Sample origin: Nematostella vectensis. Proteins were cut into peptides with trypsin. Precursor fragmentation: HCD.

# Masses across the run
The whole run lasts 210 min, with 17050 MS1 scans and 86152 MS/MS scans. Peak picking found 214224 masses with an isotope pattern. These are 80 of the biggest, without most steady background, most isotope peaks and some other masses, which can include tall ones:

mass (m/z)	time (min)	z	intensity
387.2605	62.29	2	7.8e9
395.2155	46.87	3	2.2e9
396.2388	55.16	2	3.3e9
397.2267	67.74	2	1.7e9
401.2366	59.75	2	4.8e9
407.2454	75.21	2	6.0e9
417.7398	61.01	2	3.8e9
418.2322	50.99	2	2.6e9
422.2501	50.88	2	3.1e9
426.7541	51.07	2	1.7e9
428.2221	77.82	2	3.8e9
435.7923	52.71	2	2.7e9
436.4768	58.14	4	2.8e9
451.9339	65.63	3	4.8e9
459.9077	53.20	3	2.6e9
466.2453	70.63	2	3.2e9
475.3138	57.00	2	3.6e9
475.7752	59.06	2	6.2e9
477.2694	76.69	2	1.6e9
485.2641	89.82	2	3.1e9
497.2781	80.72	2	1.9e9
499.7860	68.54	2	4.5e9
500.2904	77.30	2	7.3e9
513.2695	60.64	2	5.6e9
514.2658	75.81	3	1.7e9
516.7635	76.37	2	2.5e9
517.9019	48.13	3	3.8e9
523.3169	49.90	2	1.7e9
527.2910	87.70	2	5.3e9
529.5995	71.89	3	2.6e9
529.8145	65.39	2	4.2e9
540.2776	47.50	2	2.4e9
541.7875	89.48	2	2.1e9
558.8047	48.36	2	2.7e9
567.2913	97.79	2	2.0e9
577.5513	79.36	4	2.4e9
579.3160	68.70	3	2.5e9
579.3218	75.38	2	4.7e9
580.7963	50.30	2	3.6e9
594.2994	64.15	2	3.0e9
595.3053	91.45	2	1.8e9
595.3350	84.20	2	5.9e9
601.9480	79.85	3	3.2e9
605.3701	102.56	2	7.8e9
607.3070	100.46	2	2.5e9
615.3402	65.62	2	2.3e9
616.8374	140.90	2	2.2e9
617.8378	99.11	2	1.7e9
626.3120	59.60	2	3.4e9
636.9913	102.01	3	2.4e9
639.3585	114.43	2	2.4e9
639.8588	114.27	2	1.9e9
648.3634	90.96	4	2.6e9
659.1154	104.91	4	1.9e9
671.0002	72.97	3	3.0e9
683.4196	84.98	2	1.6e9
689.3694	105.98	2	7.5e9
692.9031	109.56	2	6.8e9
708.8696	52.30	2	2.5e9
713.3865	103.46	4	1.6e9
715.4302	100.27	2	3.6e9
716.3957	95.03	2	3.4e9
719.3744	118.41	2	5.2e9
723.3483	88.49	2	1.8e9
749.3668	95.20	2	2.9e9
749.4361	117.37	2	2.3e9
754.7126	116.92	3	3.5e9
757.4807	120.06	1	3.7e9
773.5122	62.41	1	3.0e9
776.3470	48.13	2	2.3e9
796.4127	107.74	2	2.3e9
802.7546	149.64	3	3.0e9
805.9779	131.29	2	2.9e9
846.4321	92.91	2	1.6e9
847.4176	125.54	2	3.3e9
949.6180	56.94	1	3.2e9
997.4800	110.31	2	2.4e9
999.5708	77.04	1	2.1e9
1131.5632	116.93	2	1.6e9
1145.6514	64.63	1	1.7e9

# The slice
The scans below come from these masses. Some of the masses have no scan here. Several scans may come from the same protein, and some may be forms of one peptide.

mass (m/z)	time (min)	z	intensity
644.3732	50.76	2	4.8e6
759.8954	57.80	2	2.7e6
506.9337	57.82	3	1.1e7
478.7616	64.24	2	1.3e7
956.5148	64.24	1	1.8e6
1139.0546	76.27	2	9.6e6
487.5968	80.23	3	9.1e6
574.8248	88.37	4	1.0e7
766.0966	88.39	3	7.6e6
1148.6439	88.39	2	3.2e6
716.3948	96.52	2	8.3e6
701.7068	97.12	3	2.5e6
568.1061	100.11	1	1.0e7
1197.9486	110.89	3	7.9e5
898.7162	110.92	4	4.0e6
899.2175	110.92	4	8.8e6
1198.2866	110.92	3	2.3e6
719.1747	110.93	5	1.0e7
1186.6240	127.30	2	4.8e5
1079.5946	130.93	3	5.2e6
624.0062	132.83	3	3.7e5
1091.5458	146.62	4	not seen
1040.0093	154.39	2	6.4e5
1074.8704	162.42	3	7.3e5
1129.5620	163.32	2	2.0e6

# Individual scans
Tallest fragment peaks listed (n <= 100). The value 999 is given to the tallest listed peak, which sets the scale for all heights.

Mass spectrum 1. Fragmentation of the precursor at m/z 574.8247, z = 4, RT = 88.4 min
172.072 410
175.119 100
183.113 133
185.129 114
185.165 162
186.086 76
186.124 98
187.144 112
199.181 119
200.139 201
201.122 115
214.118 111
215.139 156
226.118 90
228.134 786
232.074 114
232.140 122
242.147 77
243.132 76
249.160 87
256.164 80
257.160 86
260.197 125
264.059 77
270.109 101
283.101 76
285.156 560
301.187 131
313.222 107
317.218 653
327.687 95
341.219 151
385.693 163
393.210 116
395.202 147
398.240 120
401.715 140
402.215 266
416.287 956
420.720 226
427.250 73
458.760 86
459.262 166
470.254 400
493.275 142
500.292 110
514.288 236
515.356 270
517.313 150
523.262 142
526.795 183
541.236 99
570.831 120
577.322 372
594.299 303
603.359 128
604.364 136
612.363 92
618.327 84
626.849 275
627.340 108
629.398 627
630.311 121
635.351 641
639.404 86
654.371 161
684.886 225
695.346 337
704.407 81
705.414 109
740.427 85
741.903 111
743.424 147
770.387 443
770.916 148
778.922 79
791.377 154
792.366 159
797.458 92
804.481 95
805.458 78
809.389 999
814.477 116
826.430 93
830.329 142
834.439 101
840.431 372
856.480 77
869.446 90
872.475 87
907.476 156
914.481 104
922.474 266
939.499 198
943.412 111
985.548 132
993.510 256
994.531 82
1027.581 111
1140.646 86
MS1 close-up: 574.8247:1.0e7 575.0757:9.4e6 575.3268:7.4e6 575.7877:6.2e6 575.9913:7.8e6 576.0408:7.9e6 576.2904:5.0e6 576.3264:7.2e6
Likeliest peptide: NGLLIEHHLIEVNGQNVVGLK (very high, 99%)
Protein: PDZ domain-containing protein (NEMVEDRAFT_v1g101975, A7S2D9)
Peak labels:
260.197 y2+
317.218 y3+
416.287 y4+
515.356 y5+
629.398 y6+
814.477 y8+
172.072 b2+
285.156 b3+
398.240 b4+
914.481 b8+
514.288 b9++
1140.646 b10+
570.831 b10++
635.351 b11++
684.886 b12++
741.903 b13++
834.439 b15++
740.427 y7-NH3+
797.458 y8-NH3+
257.160 a3+
256.164 int VVG
493.275 int LIEH

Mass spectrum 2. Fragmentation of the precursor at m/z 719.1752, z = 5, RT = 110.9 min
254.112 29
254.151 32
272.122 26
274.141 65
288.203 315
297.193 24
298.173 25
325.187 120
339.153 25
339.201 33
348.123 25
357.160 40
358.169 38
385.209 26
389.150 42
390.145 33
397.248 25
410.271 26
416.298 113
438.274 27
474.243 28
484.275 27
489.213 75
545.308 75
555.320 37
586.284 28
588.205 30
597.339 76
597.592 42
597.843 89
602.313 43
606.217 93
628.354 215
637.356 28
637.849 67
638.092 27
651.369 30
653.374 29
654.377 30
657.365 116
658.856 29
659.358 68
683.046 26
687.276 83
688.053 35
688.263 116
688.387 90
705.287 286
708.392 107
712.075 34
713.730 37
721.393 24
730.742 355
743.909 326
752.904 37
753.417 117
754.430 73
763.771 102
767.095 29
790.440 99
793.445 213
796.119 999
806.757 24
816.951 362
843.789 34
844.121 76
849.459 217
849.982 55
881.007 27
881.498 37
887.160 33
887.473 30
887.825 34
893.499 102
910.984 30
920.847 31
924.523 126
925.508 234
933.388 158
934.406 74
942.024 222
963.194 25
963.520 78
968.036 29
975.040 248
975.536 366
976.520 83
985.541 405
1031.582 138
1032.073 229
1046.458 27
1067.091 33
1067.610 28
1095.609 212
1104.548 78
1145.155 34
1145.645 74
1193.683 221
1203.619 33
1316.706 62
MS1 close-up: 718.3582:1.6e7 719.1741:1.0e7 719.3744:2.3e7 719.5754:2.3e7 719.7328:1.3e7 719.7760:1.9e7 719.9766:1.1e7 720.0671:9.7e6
Likeliest peptide: SEMSGNVIDLC[+57.0215]PVGALTSKPYAFVARPWELRK (very high, 99%)
Protein: NADH-ubiquinone oxidoreductase 75 kDa subunit, mitochondrial (NEMVEDRAFT_v1g226219, A7RI03)
Peak labels:
416.298 y3+
651.369 y10++
816.951 y13++
881.007 y14++
924.523 y15++
975.040 y16++
1031.582 y17++
688.053 y17+++
1067.091 y18++
1095.609 y19++
730.742 y19+++
1145.155 y20++
763.771 y20+++
1193.683 y21++
796.119 y21+++
849.459 y22+++
887.160 y23+++
925.508 y24+++
963.194 y25+++
348.123 b3+
606.217 b6+
705.287 b7+
933.388 b9+
484.275 y7-NH3++
588.205 b6-H2O+
687.276 b7-H2O+
688.263 b7-NH3+
254.151 int PVG
325.187 int PVGA
357.160 int C[+57.0215]PV
358.169 int SGNV
389.150 int DLC[+57.0215]
390.145 int MSGN
438.274 int PVGAL
963.520 y25+++ isotope
975.536 y16++ isotope

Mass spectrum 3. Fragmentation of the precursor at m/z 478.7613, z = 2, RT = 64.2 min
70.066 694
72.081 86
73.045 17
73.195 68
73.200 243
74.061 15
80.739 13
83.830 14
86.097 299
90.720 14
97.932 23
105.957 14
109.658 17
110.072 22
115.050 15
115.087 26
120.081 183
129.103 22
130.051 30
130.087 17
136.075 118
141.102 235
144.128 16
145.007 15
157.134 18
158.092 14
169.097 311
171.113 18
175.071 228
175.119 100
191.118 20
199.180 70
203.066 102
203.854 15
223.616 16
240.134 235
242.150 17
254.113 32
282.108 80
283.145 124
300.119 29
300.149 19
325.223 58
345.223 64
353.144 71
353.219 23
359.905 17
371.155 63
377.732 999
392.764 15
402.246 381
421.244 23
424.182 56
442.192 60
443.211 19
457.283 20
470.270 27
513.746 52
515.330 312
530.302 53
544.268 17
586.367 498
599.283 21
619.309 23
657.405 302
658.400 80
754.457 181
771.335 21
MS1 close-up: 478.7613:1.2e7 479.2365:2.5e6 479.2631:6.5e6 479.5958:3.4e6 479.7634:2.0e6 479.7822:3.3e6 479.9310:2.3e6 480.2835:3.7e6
Likeliest peptide: DSPAALGGLR (very high, 99%)
Protein: PDZ domain-containing protein (NEMVEDRAFT_v1g101975, A7S2D9)
Peak labels:
175.119 y1+
345.223 y3+
402.246 y4+
515.330 y5+
586.367 y6+
657.405 y7+
754.457 y8+
377.732 y8++
421.244 y9++
203.066 b2+
300.119 b3+
371.155 b4+
442.192 b5+
158.092 y1-NH3+
282.108 b3-H2O+
353.144 b4-H2O+
424.182 b5-H2O+
175.071 a2+
115.050 int GG
141.102 int PA-CO
169.097 int PA
171.113 int LG
240.134 int PAA
242.150 int ALG
353.219 int PAAL
70.066 imm. P
86.097 imm. L/I

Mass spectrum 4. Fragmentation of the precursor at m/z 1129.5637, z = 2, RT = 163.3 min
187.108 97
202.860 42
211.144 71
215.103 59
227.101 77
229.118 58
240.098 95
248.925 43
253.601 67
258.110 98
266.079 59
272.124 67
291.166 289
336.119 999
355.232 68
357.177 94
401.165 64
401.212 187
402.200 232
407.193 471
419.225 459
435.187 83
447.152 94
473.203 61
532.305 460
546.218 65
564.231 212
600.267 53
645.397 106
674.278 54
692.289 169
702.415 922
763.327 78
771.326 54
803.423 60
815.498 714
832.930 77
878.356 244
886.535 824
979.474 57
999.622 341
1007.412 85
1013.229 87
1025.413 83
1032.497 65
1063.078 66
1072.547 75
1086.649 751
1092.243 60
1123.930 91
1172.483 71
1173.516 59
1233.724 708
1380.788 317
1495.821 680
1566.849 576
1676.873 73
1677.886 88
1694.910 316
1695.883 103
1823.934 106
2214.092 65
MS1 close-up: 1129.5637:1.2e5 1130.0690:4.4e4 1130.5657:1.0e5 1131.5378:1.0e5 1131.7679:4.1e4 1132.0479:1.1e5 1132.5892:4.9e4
Likeliest peptide: YGDVEQAN[+0.9840]FFSLALGLIQGSK (very high, 99%)
Protein: NADH-ubiquinone oxidoreductase 75 kDa subunit, mitochondrial (NEMVEDRAFT_v1g226219, A7RI03)
Peak labels:
291.166 y3+
419.225 y4+
532.305 y5+
645.397 y6+
702.415 y7+
815.498 y8+
886.535 y9+
999.622 y10+
1086.649 y11+
1233.724 y12+
1380.788 y13+
1495.821 y14+
1566.849 y15+
1694.910 y16+
1823.934 y17+
336.119 b3+
435.187 b4+
564.231 b5+
692.289 b6+
763.327 b7+
878.356 b8+
1025.413 b9+
1172.483 b10+
401.212 y4-H2O+
402.200 y4-NH3+
1677.886 y16-NH3+
546.218 b5-H2O+
674.278 b6-H2O+
1007.412 b9-H2O+
407.193 a4+
187.108 int DV-CO
215.103 int DV
229.118 int VE
240.098 int EQ-H2O
258.110 int EQ
272.124 int GDV
355.232 int LIQ
357.177 int VEQ
401.165 int GDVE

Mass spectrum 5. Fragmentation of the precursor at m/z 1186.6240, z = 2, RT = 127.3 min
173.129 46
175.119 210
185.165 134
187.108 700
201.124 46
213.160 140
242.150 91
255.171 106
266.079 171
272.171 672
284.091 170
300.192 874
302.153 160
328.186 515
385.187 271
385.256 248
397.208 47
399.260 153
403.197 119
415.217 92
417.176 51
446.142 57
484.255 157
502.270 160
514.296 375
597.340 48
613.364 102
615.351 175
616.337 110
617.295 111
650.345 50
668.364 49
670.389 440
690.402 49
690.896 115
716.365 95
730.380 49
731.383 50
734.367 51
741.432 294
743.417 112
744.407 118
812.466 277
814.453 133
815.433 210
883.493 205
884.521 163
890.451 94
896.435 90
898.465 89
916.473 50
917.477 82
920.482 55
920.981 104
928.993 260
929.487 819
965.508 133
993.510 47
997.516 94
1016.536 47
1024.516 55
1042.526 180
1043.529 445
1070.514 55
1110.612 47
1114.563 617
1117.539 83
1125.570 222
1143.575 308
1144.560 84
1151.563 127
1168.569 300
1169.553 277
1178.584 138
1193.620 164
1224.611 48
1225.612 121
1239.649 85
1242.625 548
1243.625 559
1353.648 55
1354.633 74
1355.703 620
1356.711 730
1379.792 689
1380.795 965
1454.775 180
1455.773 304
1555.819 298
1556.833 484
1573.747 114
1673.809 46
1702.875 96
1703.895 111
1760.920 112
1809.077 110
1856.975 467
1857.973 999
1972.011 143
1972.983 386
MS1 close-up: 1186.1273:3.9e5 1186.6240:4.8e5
Likeliest peptide: SVLVDPGFTVLQAC[+57.0215]AAAGVEIPR picked at isotope +2 (very high, 98%)
Protein: NADH-ubiquinone oxidoreductase 75 kDa subunit, mitochondrial (NEMVEDRAFT_v1g226219, A7RI03)
Peak labels:
175.119 y1+
272.171 y2+
385.256 y3+
613.364 y5+
670.389 y6+
741.432 y7+
812.466 y8+
883.493 y9+
1043.529 y10+
1114.563 y11+
1242.625 y12+
1355.703 y13+
1454.775 y14+
1555.819 y15+
1702.875 y16+
928.993 y18++
1972.011 y19+
187.108 b2+
300.192 b3+
399.260 b4+
514.296 b5+
668.364 b7+
815.433 b8+
916.473 b9+
1856.975 b19+
1224.611 y12-H2O+
1225.612 y12-NH3+
920.482 y18-NH3++
650.345 b7-H2O+
898.465 b9-H2O+
997.516 b10-H2O+
1110.612 b11-H2O+
1239.649 b12-NH3+
173.129 int TV-CO
185.165 int VL-CO
201.124 int TV
213.160 int VL
242.150 int LQ
328.186 int LVD
403.197 int PGFT
417.176 int DPGF
502.270 int PGFTV
615.351 int PGFTVL
917.477 b9+ isotope
920.981 y18-NH3++ isotope
929.487 y18++ isotope
1243.625 y12+ isotope
1356.711 y13+ isotope
1455.773 y14+ isotope
1556.833 y15+ isotope
1857.973 b19+ isotope

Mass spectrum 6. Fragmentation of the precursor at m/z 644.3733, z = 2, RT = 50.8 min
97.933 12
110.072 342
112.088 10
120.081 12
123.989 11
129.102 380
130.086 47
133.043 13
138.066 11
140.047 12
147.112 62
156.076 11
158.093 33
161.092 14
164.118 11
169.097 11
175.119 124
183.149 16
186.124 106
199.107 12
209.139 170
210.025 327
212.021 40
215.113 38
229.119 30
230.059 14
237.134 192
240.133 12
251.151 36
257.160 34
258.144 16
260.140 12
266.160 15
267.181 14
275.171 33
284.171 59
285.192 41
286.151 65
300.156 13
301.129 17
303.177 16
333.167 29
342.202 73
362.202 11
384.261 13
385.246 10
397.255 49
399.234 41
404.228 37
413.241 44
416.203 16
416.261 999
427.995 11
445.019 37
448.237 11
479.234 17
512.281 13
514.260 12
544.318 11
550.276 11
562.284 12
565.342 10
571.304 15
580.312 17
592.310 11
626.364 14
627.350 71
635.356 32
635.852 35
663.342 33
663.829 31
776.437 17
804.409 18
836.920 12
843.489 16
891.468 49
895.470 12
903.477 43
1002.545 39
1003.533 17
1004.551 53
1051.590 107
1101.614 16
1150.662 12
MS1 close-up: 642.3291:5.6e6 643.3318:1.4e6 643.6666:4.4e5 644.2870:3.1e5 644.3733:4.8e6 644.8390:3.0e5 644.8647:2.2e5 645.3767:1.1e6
Likeliest peptide: GKVVVEIAENTK picked at isotope +1 (high, 90%)
Protein: 15-oxoprostaglandin 13-reductase (NEMVEDRAFT_v1g82630, A7RIK0)
Peak labels:
147.112 y1+
362.202 y3+
562.284 y5+
804.409 y7+
903.477 y8+
1002.545 y9+
1101.614 y10+
186.124 b2+
285.192 b3+
384.261 b4+
129.102 y1-H2O+
130.086 y1-NH3+
169.097 b2-NH3+
267.181 b3-H2O+
635.356 precursor-NH3++
635.852 precursor-NH3++ isotope

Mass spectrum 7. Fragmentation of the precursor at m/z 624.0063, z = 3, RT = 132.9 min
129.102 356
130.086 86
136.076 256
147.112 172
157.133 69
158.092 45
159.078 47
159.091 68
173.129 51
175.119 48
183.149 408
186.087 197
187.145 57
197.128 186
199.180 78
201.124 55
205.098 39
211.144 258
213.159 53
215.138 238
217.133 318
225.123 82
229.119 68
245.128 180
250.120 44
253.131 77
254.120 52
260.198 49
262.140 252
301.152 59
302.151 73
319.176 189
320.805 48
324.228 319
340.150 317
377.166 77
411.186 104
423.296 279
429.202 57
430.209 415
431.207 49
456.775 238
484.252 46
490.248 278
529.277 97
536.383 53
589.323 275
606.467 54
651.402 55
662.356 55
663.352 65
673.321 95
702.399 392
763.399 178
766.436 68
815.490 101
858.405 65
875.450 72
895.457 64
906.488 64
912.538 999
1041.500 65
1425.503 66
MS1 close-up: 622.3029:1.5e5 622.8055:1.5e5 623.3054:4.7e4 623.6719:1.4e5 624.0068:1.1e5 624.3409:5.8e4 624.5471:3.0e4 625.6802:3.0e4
Likeliest peptide: none found

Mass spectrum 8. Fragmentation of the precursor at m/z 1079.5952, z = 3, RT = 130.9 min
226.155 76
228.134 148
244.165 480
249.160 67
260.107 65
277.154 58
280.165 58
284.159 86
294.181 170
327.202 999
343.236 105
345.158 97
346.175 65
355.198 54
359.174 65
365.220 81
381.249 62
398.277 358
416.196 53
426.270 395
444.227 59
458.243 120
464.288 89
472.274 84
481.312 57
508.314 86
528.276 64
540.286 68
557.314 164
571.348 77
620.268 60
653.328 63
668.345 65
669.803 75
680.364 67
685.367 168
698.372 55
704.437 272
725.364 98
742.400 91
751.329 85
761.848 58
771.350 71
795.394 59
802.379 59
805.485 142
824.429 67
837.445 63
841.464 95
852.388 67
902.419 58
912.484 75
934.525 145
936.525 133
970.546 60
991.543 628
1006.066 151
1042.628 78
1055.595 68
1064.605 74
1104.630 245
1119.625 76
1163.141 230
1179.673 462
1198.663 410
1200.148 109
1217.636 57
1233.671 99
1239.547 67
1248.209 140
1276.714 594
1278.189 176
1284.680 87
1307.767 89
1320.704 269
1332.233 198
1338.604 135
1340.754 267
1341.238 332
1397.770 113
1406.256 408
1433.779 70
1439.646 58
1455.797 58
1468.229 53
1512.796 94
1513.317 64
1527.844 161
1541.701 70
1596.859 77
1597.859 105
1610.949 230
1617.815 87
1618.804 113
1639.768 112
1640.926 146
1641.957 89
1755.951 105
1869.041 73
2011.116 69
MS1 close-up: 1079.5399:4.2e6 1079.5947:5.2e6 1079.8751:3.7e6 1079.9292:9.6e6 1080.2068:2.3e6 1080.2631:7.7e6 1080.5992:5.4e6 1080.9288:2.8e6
Likeliest peptide: VLNVMQGVASQVAALDLGYKPGVQNIVEVPK (very high, 99%)
Protein: NADH-ubiquinone oxidoreductase 75 kDa subunit, mitochondrial (NEMVEDRAFT_v1g226219, A7RI03)
Peak labels:
244.165 y2+
343.236 y3+
472.274 y4+
571.348 y5+
1179.673 y11+
1307.767 y12+
1527.844 y14+
1640.926 y15+
1755.951 y16+
1869.041 y17+
970.546 y18++
2011.116 y19+
1006.066 y19++
1055.595 y20++
1119.625 y21++
1163.141 y22++
1198.663 y23++
1248.209 y24++
1276.714 y25++
1340.754 y26++
1406.256 y27++
1455.797 y28++
1512.796 y29++
327.202 b3+
426.270 b4+
557.314 b5+
685.367 b6+
742.400 b7+
841.464 b8+
912.484 b9+
1596.859 b16+
226.155 y2-H2O+
1064.605 y10-H2O+
1332.233 y26-NH3++
1397.770 y27-NH3++
540.286 b5-NH3+
668.345 b6-NH3+
725.364 b7-NH3+
824.429 b8-NH3+
398.277 a4+
228.134 int LN
260.107 int MQ
345.158 int NVM
359.174 int VMQ
416.196 int VMQG
458.243 int LNVM
1597.859 b16+ isotope

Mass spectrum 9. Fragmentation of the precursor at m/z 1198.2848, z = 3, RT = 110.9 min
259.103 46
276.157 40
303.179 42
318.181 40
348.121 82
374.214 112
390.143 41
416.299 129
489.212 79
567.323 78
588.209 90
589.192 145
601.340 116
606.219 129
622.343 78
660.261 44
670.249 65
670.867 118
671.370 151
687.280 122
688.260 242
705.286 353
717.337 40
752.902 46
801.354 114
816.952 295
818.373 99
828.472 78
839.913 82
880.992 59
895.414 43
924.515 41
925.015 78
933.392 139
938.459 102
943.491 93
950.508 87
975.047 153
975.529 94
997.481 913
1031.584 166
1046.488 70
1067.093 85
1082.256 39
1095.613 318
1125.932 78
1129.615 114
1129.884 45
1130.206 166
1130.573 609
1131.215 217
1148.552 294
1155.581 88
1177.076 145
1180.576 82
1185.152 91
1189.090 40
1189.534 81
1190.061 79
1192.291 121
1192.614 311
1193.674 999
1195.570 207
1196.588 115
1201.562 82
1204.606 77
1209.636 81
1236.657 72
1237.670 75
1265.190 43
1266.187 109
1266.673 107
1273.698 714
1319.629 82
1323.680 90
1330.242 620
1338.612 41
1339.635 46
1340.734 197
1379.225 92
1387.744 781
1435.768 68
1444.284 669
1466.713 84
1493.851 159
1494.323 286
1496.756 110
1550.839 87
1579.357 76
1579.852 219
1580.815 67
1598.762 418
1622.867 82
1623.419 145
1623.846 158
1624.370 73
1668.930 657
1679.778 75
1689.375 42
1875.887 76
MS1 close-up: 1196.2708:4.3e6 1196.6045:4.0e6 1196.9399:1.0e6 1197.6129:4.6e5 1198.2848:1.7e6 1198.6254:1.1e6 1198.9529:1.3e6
Likeliest peptide: SEMSGNVIDLC[+57.0215]PVGALTSKPYAFVARPWELRK picked at isotope +1 (very high, 99%)
Protein: NADH-ubiquinone oxidoreductase 75 kDa subunit, mitochondrial (NEMVEDRAFT_v1g226219, A7RI03)
Peak labels:
416.299 y3+
828.472 y6+
816.952 y13++
880.992 y14++
924.515 y15++
975.047 y16++
1031.584 y17++
1067.093 y18++
1095.613 y19++
1193.674 y21++
1273.698 y22++
1330.242 y23++
1387.744 y24++
1444.284 y25++
1550.839 y27++
1579.357 y28++
1622.867 y29++
1125.932 y30+++
348.121 b3+
606.219 b6+
705.286 b7+
818.373 b8+
933.392 b9+
1046.488 b10+
1185.152 y21-NH3++
1265.190 y22-NH3++
1379.225 y24-NH3++
1435.768 y25-NH3++
588.209 b6-H2O+
589.192 b6-NH3+
687.280 b7-H2O+
688.260 b7-NH3+
801.354 b8-NH3+
1192.291 precursor-NH3+++
259.103 int SGN
318.181 int AFV
390.143 int MSGN
925.015 y15++ isotope
1579.852 y28++ isotope

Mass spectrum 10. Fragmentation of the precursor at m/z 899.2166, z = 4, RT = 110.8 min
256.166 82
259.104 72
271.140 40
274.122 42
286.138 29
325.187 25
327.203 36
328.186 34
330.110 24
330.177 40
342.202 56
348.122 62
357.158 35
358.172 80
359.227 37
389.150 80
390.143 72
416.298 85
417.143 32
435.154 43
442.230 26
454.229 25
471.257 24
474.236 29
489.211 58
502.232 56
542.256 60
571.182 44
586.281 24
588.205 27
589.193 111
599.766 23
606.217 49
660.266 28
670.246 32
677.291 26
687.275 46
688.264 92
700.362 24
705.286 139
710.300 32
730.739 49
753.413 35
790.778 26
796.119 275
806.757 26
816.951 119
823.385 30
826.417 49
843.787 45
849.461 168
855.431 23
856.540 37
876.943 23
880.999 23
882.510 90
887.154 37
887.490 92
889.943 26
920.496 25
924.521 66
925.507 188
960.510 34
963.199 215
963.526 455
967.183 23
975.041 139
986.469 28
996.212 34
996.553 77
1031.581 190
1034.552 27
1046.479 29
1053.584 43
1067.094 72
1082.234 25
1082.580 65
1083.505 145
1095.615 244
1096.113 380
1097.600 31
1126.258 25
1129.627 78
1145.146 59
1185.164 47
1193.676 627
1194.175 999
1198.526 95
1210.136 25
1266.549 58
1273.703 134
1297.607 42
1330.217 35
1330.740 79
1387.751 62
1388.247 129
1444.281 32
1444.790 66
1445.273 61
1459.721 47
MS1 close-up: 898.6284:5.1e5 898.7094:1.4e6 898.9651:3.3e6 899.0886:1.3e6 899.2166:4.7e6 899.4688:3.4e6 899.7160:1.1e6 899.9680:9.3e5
Likeliest peptide: SEMSGNVIDLC[+57.0215]PVGALTSKPYAFVARPWELRK picked at isotope +2 (very high, 99%)
Protein: NADH-ubiquinone oxidoreductase 75 kDa subunit, mitochondrial (NEMVEDRAFT_v1g226219, A7RI03)
Peak labels:
416.298 y3+
816.951 y13++
880.999 y14++
924.521 y15++
975.041 y16++
1031.581 y17++
1067.094 y18++
1095.615 y19++
730.739 y19+++
1145.146 y20++
1193.676 y21++
796.119 y21+++
1273.703 y22++
849.461 y22+++
1330.217 y23++
887.154 y23+++
1387.751 y24++
925.507 y24+++
1444.281 y25++
963.199 y25+++
996.212 y26+++
1082.234 y29+++
348.122 b3+
435.154 b4+
606.217 b6+
705.286 b7+
1046.479 b10+
1185.164 y21-NH3++
330.110 b3-H2O+
417.143 b4-H2O+
588.205 b6-H2O+
589.193 b6-NH3+
687.275 b7-H2O+
688.264 b7-NH3+
677.291 a7+
259.104 int SGN
271.140 int GNV
274.122 int LC[+57.0215]
325.187 int PVGA
327.203 int NVI
328.186 int VID
342.202 int IDL
357.158 int C[+57.0215]PV
358.172 int SGNV
389.150 int DLC[+57.0215]
390.143 int MSGN
442.230 int NVID
502.232 int IDLC[+57.0215]
887.490 y23+++ isotope
963.526 y25+++ isotope
996.553 y26+++ isotope
1096.113 y19++ isotope
1194.175 y21++ isotope
1388.247 y24++ isotope
1444.790 y25++ isotope

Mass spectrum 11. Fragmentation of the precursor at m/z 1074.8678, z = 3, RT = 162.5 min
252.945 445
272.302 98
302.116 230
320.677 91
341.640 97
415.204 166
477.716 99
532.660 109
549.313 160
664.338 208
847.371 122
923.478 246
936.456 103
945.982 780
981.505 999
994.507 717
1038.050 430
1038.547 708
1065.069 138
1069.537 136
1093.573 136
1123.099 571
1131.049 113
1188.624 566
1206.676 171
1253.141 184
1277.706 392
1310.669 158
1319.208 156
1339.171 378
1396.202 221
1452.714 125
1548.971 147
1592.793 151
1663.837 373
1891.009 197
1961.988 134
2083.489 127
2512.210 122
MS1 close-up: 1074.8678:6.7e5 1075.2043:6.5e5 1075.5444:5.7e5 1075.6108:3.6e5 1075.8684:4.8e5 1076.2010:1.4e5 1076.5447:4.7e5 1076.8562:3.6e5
Likeliest peptide: MTSLNGNEMVAIAGGLADAEALVAMKDLFNR (very high, 99%)
Protein: NADH-ubiquinone oxidoreductase 75 kDa subunit, mitochondrial (NEMVEDRAFT_v1g226219, A7RI03)
Peak labels:
549.313 y4+
664.338 y5+
923.478 y7+
994.507 y8+
1093.573 y9+
1206.676 y10+
1277.706 y11+
1592.793 y14+
1663.837 y15+
1891.009 y18+
945.982 y18++
1961.988 y19+
981.505 y19++
1038.050 y20++
1123.099 y22++
1188.624 y23++
1253.141 y24++
847.371 b8+
1065.069 y21-NH3++
302.116 b3-H2O+
415.204 b4-H2O+
1038.547 y20++ isotope

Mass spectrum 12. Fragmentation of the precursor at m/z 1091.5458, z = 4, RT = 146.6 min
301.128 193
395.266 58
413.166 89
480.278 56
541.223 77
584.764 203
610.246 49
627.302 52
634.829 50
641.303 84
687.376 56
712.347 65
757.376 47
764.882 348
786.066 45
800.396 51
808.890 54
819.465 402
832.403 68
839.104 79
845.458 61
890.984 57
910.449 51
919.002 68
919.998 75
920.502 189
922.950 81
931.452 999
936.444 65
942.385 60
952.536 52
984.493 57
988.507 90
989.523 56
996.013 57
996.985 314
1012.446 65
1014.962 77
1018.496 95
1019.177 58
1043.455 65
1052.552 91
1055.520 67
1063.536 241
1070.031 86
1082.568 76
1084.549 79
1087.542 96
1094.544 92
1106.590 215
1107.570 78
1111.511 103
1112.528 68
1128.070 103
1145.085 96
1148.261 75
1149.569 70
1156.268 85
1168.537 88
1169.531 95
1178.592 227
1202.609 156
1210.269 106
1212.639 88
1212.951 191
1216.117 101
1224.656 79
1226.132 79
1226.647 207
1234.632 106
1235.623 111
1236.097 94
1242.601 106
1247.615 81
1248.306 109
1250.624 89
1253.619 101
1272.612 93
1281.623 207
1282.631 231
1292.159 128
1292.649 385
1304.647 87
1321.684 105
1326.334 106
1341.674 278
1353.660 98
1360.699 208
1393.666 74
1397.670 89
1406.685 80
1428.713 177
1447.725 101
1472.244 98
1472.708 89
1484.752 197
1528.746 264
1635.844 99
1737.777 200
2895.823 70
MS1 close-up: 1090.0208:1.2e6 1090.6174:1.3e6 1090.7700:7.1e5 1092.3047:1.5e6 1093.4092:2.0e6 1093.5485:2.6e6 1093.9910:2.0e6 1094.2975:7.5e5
Likeliest peptide: SWMHNDLQVGLLGTQVDLTYDYEHLGTTAETLKDILSGK picked at isotope +1 (high, 90%)
Protein: NADH-ubiquinone oxidoreductase 75 kDa subunit, mitochondrial (NEMVEDRAFT_v1g226219, A7RI03)
Peak labels:
988.507 y18++
1234.632 y22++
1292.159 y23++
1341.674 y24++
1484.752 y27++
1084.549 y30+++
1012.446 b8+
1111.511 b9+
1168.537 b10+
584.764 b10++
1281.623 b11+
641.303 b11++
1282.631 b34+++
1226.132 y22-NH3++
1447.725 y26-NH3++
832.403 b15-NH3++
996.013 b18-NH3++
1128.070 b20-NH3++
1253.619 a11+
1169.531 b10+ isotope

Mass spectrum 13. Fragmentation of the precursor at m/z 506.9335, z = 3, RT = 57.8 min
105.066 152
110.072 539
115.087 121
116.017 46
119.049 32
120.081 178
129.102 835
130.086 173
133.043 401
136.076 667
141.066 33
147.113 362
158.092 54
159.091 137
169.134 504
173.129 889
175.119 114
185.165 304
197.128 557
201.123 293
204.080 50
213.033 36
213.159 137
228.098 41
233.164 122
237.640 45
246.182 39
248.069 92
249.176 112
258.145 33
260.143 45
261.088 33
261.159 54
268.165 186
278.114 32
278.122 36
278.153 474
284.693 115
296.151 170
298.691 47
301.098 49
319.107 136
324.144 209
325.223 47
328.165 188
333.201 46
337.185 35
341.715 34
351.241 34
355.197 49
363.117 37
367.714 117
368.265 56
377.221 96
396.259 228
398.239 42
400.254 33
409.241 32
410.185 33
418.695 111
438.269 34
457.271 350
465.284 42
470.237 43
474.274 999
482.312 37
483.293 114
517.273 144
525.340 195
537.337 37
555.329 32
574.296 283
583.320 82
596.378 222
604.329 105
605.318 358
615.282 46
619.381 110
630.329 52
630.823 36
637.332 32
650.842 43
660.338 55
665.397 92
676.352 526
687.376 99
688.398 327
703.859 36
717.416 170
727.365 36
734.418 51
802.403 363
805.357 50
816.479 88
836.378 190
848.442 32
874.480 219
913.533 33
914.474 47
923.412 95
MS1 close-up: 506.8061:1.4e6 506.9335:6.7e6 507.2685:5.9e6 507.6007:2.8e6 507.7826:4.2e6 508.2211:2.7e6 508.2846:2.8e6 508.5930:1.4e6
Likeliest peptide: SIKPVASC[+57.0215]AMPVMK (very high, 99%)
Protein: NADH-ubiquinone oxidoreductase 75 kDa subunit, mitochondrial (NEMVEDRAFT_v1g226219, A7RI03)
Peak labels:
147.113 y1+
278.153 y2+
377.221 y3+
474.274 y4+
237.640 y4++
605.318 y5+
676.352 y6+
836.378 y7+
418.695 y7++
923.412 y8+
201.123 b2+
525.340 b5+
596.378 b6+
298.691 b6++
914.474 b9+
129.102 y1-H2O+
130.086 y1-NH3+
260.143 y2-H2O+
410.185 y7-NH3++
409.241 b4-NH3+
665.397 b7-H2O+
333.201 b7-H2O++
173.129 a2+
258.145 int VAS
268.165 int PVA
301.098 int ASC[+57.0215]-H2O
319.107 int ASC[+57.0215]
325.223 int KPV
355.197 int PVAS
363.117 int C[+57.0215]AM
396.259 int KPVA
133.043 imm. C(cam)

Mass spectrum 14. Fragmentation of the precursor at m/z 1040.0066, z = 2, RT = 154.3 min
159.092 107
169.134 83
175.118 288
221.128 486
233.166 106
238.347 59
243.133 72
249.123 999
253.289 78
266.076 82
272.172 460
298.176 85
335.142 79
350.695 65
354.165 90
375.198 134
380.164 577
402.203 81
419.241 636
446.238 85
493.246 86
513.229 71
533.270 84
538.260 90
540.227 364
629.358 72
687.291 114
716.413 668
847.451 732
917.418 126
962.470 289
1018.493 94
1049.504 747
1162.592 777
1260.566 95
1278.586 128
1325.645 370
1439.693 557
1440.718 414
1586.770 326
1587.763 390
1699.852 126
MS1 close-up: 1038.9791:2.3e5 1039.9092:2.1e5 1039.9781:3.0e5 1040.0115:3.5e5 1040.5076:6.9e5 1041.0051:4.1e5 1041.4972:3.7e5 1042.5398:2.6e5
Likeliest peptide: TFMLFNYLSDMPTVFPR (very high, 99%)
Protein: 15-oxoprostaglandin 13-reductase (NEMVEDRAFT_v1g82630, A7RIK0)
Peak labels:
175.118 y1+
272.172 y2+
419.241 y3+
716.413 y6+
847.451 y7+
962.470 y8+
1049.504 y9+
1162.592 y10+
1325.645 y11+
1439.693 y12+
1586.770 y13+
1699.852 y14+
249.123 b2+
380.164 b3+
493.246 b4+
917.418 b7+
221.128 a2+
298.176 int PTV
1587.763 y13+ isotope

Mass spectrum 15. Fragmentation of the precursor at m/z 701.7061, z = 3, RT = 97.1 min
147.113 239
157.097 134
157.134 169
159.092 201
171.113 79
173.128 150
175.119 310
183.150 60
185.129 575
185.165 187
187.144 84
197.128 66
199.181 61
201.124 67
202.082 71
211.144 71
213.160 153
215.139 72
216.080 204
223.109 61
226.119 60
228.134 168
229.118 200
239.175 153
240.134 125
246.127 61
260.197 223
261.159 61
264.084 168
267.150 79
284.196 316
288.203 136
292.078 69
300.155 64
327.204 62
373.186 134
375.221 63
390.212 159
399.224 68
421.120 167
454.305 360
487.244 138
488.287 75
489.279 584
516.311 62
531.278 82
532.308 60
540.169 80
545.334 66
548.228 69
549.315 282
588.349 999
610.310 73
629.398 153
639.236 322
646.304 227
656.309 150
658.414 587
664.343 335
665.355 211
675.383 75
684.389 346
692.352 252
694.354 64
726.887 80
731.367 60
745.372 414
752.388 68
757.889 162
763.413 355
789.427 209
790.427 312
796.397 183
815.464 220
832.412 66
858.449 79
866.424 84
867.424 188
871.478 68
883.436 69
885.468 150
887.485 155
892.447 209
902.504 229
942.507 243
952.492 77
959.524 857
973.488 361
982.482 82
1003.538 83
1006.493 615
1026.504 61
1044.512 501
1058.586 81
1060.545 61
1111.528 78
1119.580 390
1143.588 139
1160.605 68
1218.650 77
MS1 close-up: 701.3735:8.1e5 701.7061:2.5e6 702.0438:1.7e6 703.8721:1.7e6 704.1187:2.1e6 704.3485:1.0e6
Likeliest peptide: KTDSVDVLDAVGSNIVVNTR picked at isotope +1 (very high, 99%)
Protein: NADH-ubiquinone oxidoreductase 75 kDa subunit, mitochondrial (NEMVEDRAFT_v1g226219, A7RI03)
Peak labels:
175.119 y1+
390.212 y3+
489.279 y4+
588.349 y5+
815.464 y7+
902.504 y8+
959.524 y9+
1058.586 y10+
531.278 b5+
646.304 b6+
745.372 b7+
373.186 b7++
858.449 b8+
973.488 b9+
487.244 b9++
1044.512 b10+
1143.588 b11+
757.889 b15++
885.468 y8-NH3+
942.507 y9-NH3+
1026.504 b10-H2O+
692.352 b14-H2O++
228.134 int AVG
300.155 int LDA
327.204 int NIV
399.224 int VLDA

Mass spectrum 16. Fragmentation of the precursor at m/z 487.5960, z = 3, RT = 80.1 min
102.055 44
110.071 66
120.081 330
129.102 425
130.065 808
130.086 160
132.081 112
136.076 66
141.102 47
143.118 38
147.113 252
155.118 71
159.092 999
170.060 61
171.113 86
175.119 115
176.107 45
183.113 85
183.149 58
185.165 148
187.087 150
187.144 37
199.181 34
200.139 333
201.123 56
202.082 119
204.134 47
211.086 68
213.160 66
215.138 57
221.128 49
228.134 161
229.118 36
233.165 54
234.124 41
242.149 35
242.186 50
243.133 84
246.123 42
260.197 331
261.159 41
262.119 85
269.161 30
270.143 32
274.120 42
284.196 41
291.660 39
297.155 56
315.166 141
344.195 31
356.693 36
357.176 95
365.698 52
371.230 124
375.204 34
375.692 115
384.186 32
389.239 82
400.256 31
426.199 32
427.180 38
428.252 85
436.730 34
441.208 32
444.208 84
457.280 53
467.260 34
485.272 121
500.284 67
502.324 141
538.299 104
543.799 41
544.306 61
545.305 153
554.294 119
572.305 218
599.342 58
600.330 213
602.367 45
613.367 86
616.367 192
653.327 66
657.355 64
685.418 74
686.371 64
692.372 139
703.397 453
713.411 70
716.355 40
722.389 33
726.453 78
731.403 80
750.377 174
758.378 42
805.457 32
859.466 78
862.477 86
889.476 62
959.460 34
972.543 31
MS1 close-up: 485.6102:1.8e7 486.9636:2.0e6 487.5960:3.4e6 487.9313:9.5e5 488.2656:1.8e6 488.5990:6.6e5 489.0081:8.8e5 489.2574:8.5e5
Likeliest peptide: KADIGSWSNLELK (very high, 99%)
Protein: Cysteine and histidine-rich domain-containing protein 1 (NEMVEDRAFT_v1g102256, A7S2K5)
Peak labels:
147.113 y1+
260.197 y2+
389.239 y3+
502.324 y4+
616.367 y5+
703.397 y6+
889.476 y7+
200.139 b2+
315.166 b3+
428.252 b4+
485.272 b5+
572.305 b6+
758.378 b7+
959.460 b9+
129.102 y1-H2O+
130.086 y1-NH3+
242.186 y2-H2O+
371.230 y3-H2O+
599.342 y5-NH3+
686.371 y6-NH3+
436.730 y7-NH3++
183.113 b2-NH3+
297.155 b3-H2O+
467.260 b5-H2O+
554.294 b6-H2O+
400.256 a4+
457.280 a5+
544.306 a6+
357.176 int NLE
444.208 int SNLE
102.055 imm. E
159.092 imm. W

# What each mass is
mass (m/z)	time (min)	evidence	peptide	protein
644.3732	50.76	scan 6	GKVVVEIAENTK picked at isotope +1	15-oxoprostaglandin 13-reductase (A7RIK0)
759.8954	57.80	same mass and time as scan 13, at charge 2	SIKPVASC[+57.0215]AMPVMK	NADH-ubiquinone oxidoreductase 75 kDa subunit, mitochondrial (A7RI03)
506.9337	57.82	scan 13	SIKPVASC[+57.0215]AMPVMK	NADH-ubiquinone oxidoreductase 75 kDa subunit, mitochondrial (A7RI03)
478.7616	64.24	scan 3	DSPAALGGLR	PDZ domain-containing protein (A7S2D9)
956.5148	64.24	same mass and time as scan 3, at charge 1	DSPAALGGLR	PDZ domain-containing protein (A7S2D9)
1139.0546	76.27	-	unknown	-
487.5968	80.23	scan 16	KADIGSWSNLELK	Cysteine and histidine-rich domain-containing protein 1 (A7S2K5)
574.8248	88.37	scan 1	NGLLIEHHLIEVNGQNVVGLK	PDZ domain-containing protein (A7S2D9)
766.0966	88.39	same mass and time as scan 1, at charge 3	NGLLIEHHLIEVNGQNVVGLK	PDZ domain-containing protein (A7S2D9)
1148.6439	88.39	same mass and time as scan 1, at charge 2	NGLLIEHHLIEVNGQNVVGLK	PDZ domain-containing protein (A7S2D9)
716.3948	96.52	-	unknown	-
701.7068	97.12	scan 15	KTDSVDVLDAVGSNIVVNTR picked at isotope +1	NADH-ubiquinone oxidoreductase 75 kDa subunit, mitochondrial (A7RI03)
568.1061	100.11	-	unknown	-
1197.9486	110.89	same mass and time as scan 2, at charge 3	SEMSGNVIDLC[+57.0215]PVGALTSKPYAFVARPWELRK	NADH-ubiquinone oxidoreductase 75 kDa subunit, mitochondrial (A7RI03)
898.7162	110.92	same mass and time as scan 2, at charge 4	SEMSGNVIDLC[+57.0215]PVGALTSKPYAFVARPWELRK	NADH-ubiquinone oxidoreductase 75 kDa subunit, mitochondrial (A7RI03)
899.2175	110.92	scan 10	SEMSGNVIDLC[+57.0215]PVGALTSKPYAFVARPWELRK picked at isotope +2	NADH-ubiquinone oxidoreductase 75 kDa subunit, mitochondrial (A7RI03)
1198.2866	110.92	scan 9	SEMSGNVIDLC[+57.0215]PVGALTSKPYAFVARPWELRK picked at isotope +1	NADH-ubiquinone oxidoreductase 75 kDa subunit, mitochondrial (A7RI03)
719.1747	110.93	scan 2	SEMSGNVIDLC[+57.0215]PVGALTSKPYAFVARPWELRK	NADH-ubiquinone oxidoreductase 75 kDa subunit, mitochondrial (A7RI03)
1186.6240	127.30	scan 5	SVLVDPGFTVLQAC[+57.0215]AAAGVEIPR picked at isotope +2	NADH-ubiquinone oxidoreductase 75 kDa subunit, mitochondrial (A7RI03)
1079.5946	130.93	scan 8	VLNVMQGVASQVAALDLGYKPGVQNIVEVPK	NADH-ubiquinone oxidoreductase 75 kDa subunit, mitochondrial (A7RI03)
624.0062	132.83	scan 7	unknown	-
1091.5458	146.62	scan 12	SWMHNDLQVGLLGTQVDLTYDYEHLGTTAETLKDILSGK picked at isotope +1	NADH-ubiquinone oxidoreductase 75 kDa subunit, mitochondrial (A7RI03)
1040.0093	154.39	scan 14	TFMLFNYLSDMPTVFPR	15-oxoprostaglandin 13-reductase (A7RIK0)
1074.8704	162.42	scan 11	MTSLNGNEMVAIAGGLADAEALVAMKDLFNR	NADH-ubiquinone oxidoreductase 75 kDa subunit, mitochondrial (A7RI03)
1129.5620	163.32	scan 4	YGDVEQAN[+0.9840]FFSLALGLIQGSK	NADH-ubiquinone oxidoreductase 75 kDa subunit, mitochondrial (A7RI03)

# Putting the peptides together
- Scans 1 and 3: 2 peptides of PDZ domain-containing protein (NEMVEDRAFT_v1g101975, A7S2D9). These scans cover residues 106-115 and 192-212 of its 260 residues.
- Scans 2, 4, 5, 8, 9, 10, 11, 12, 13 and 15: 8 peptides of NADH-ubiquinone oxidoreductase 75 kDa subunit, mitochondrial (NEMVEDRAFT_v1g226219, A7RI03). These scans cover residues 44-66, 89-102, 224-274, 338-368, 429-467, 520-550 and 663-683 of its 725 residues.
- Scans 6 and 14: 2 peptides of 15-oxoprostaglandin 13-reductase (NEMVEDRAFT_v1g82630, A7RIK0). These scans cover residues 277-293 and 338-349 of its 350 residues.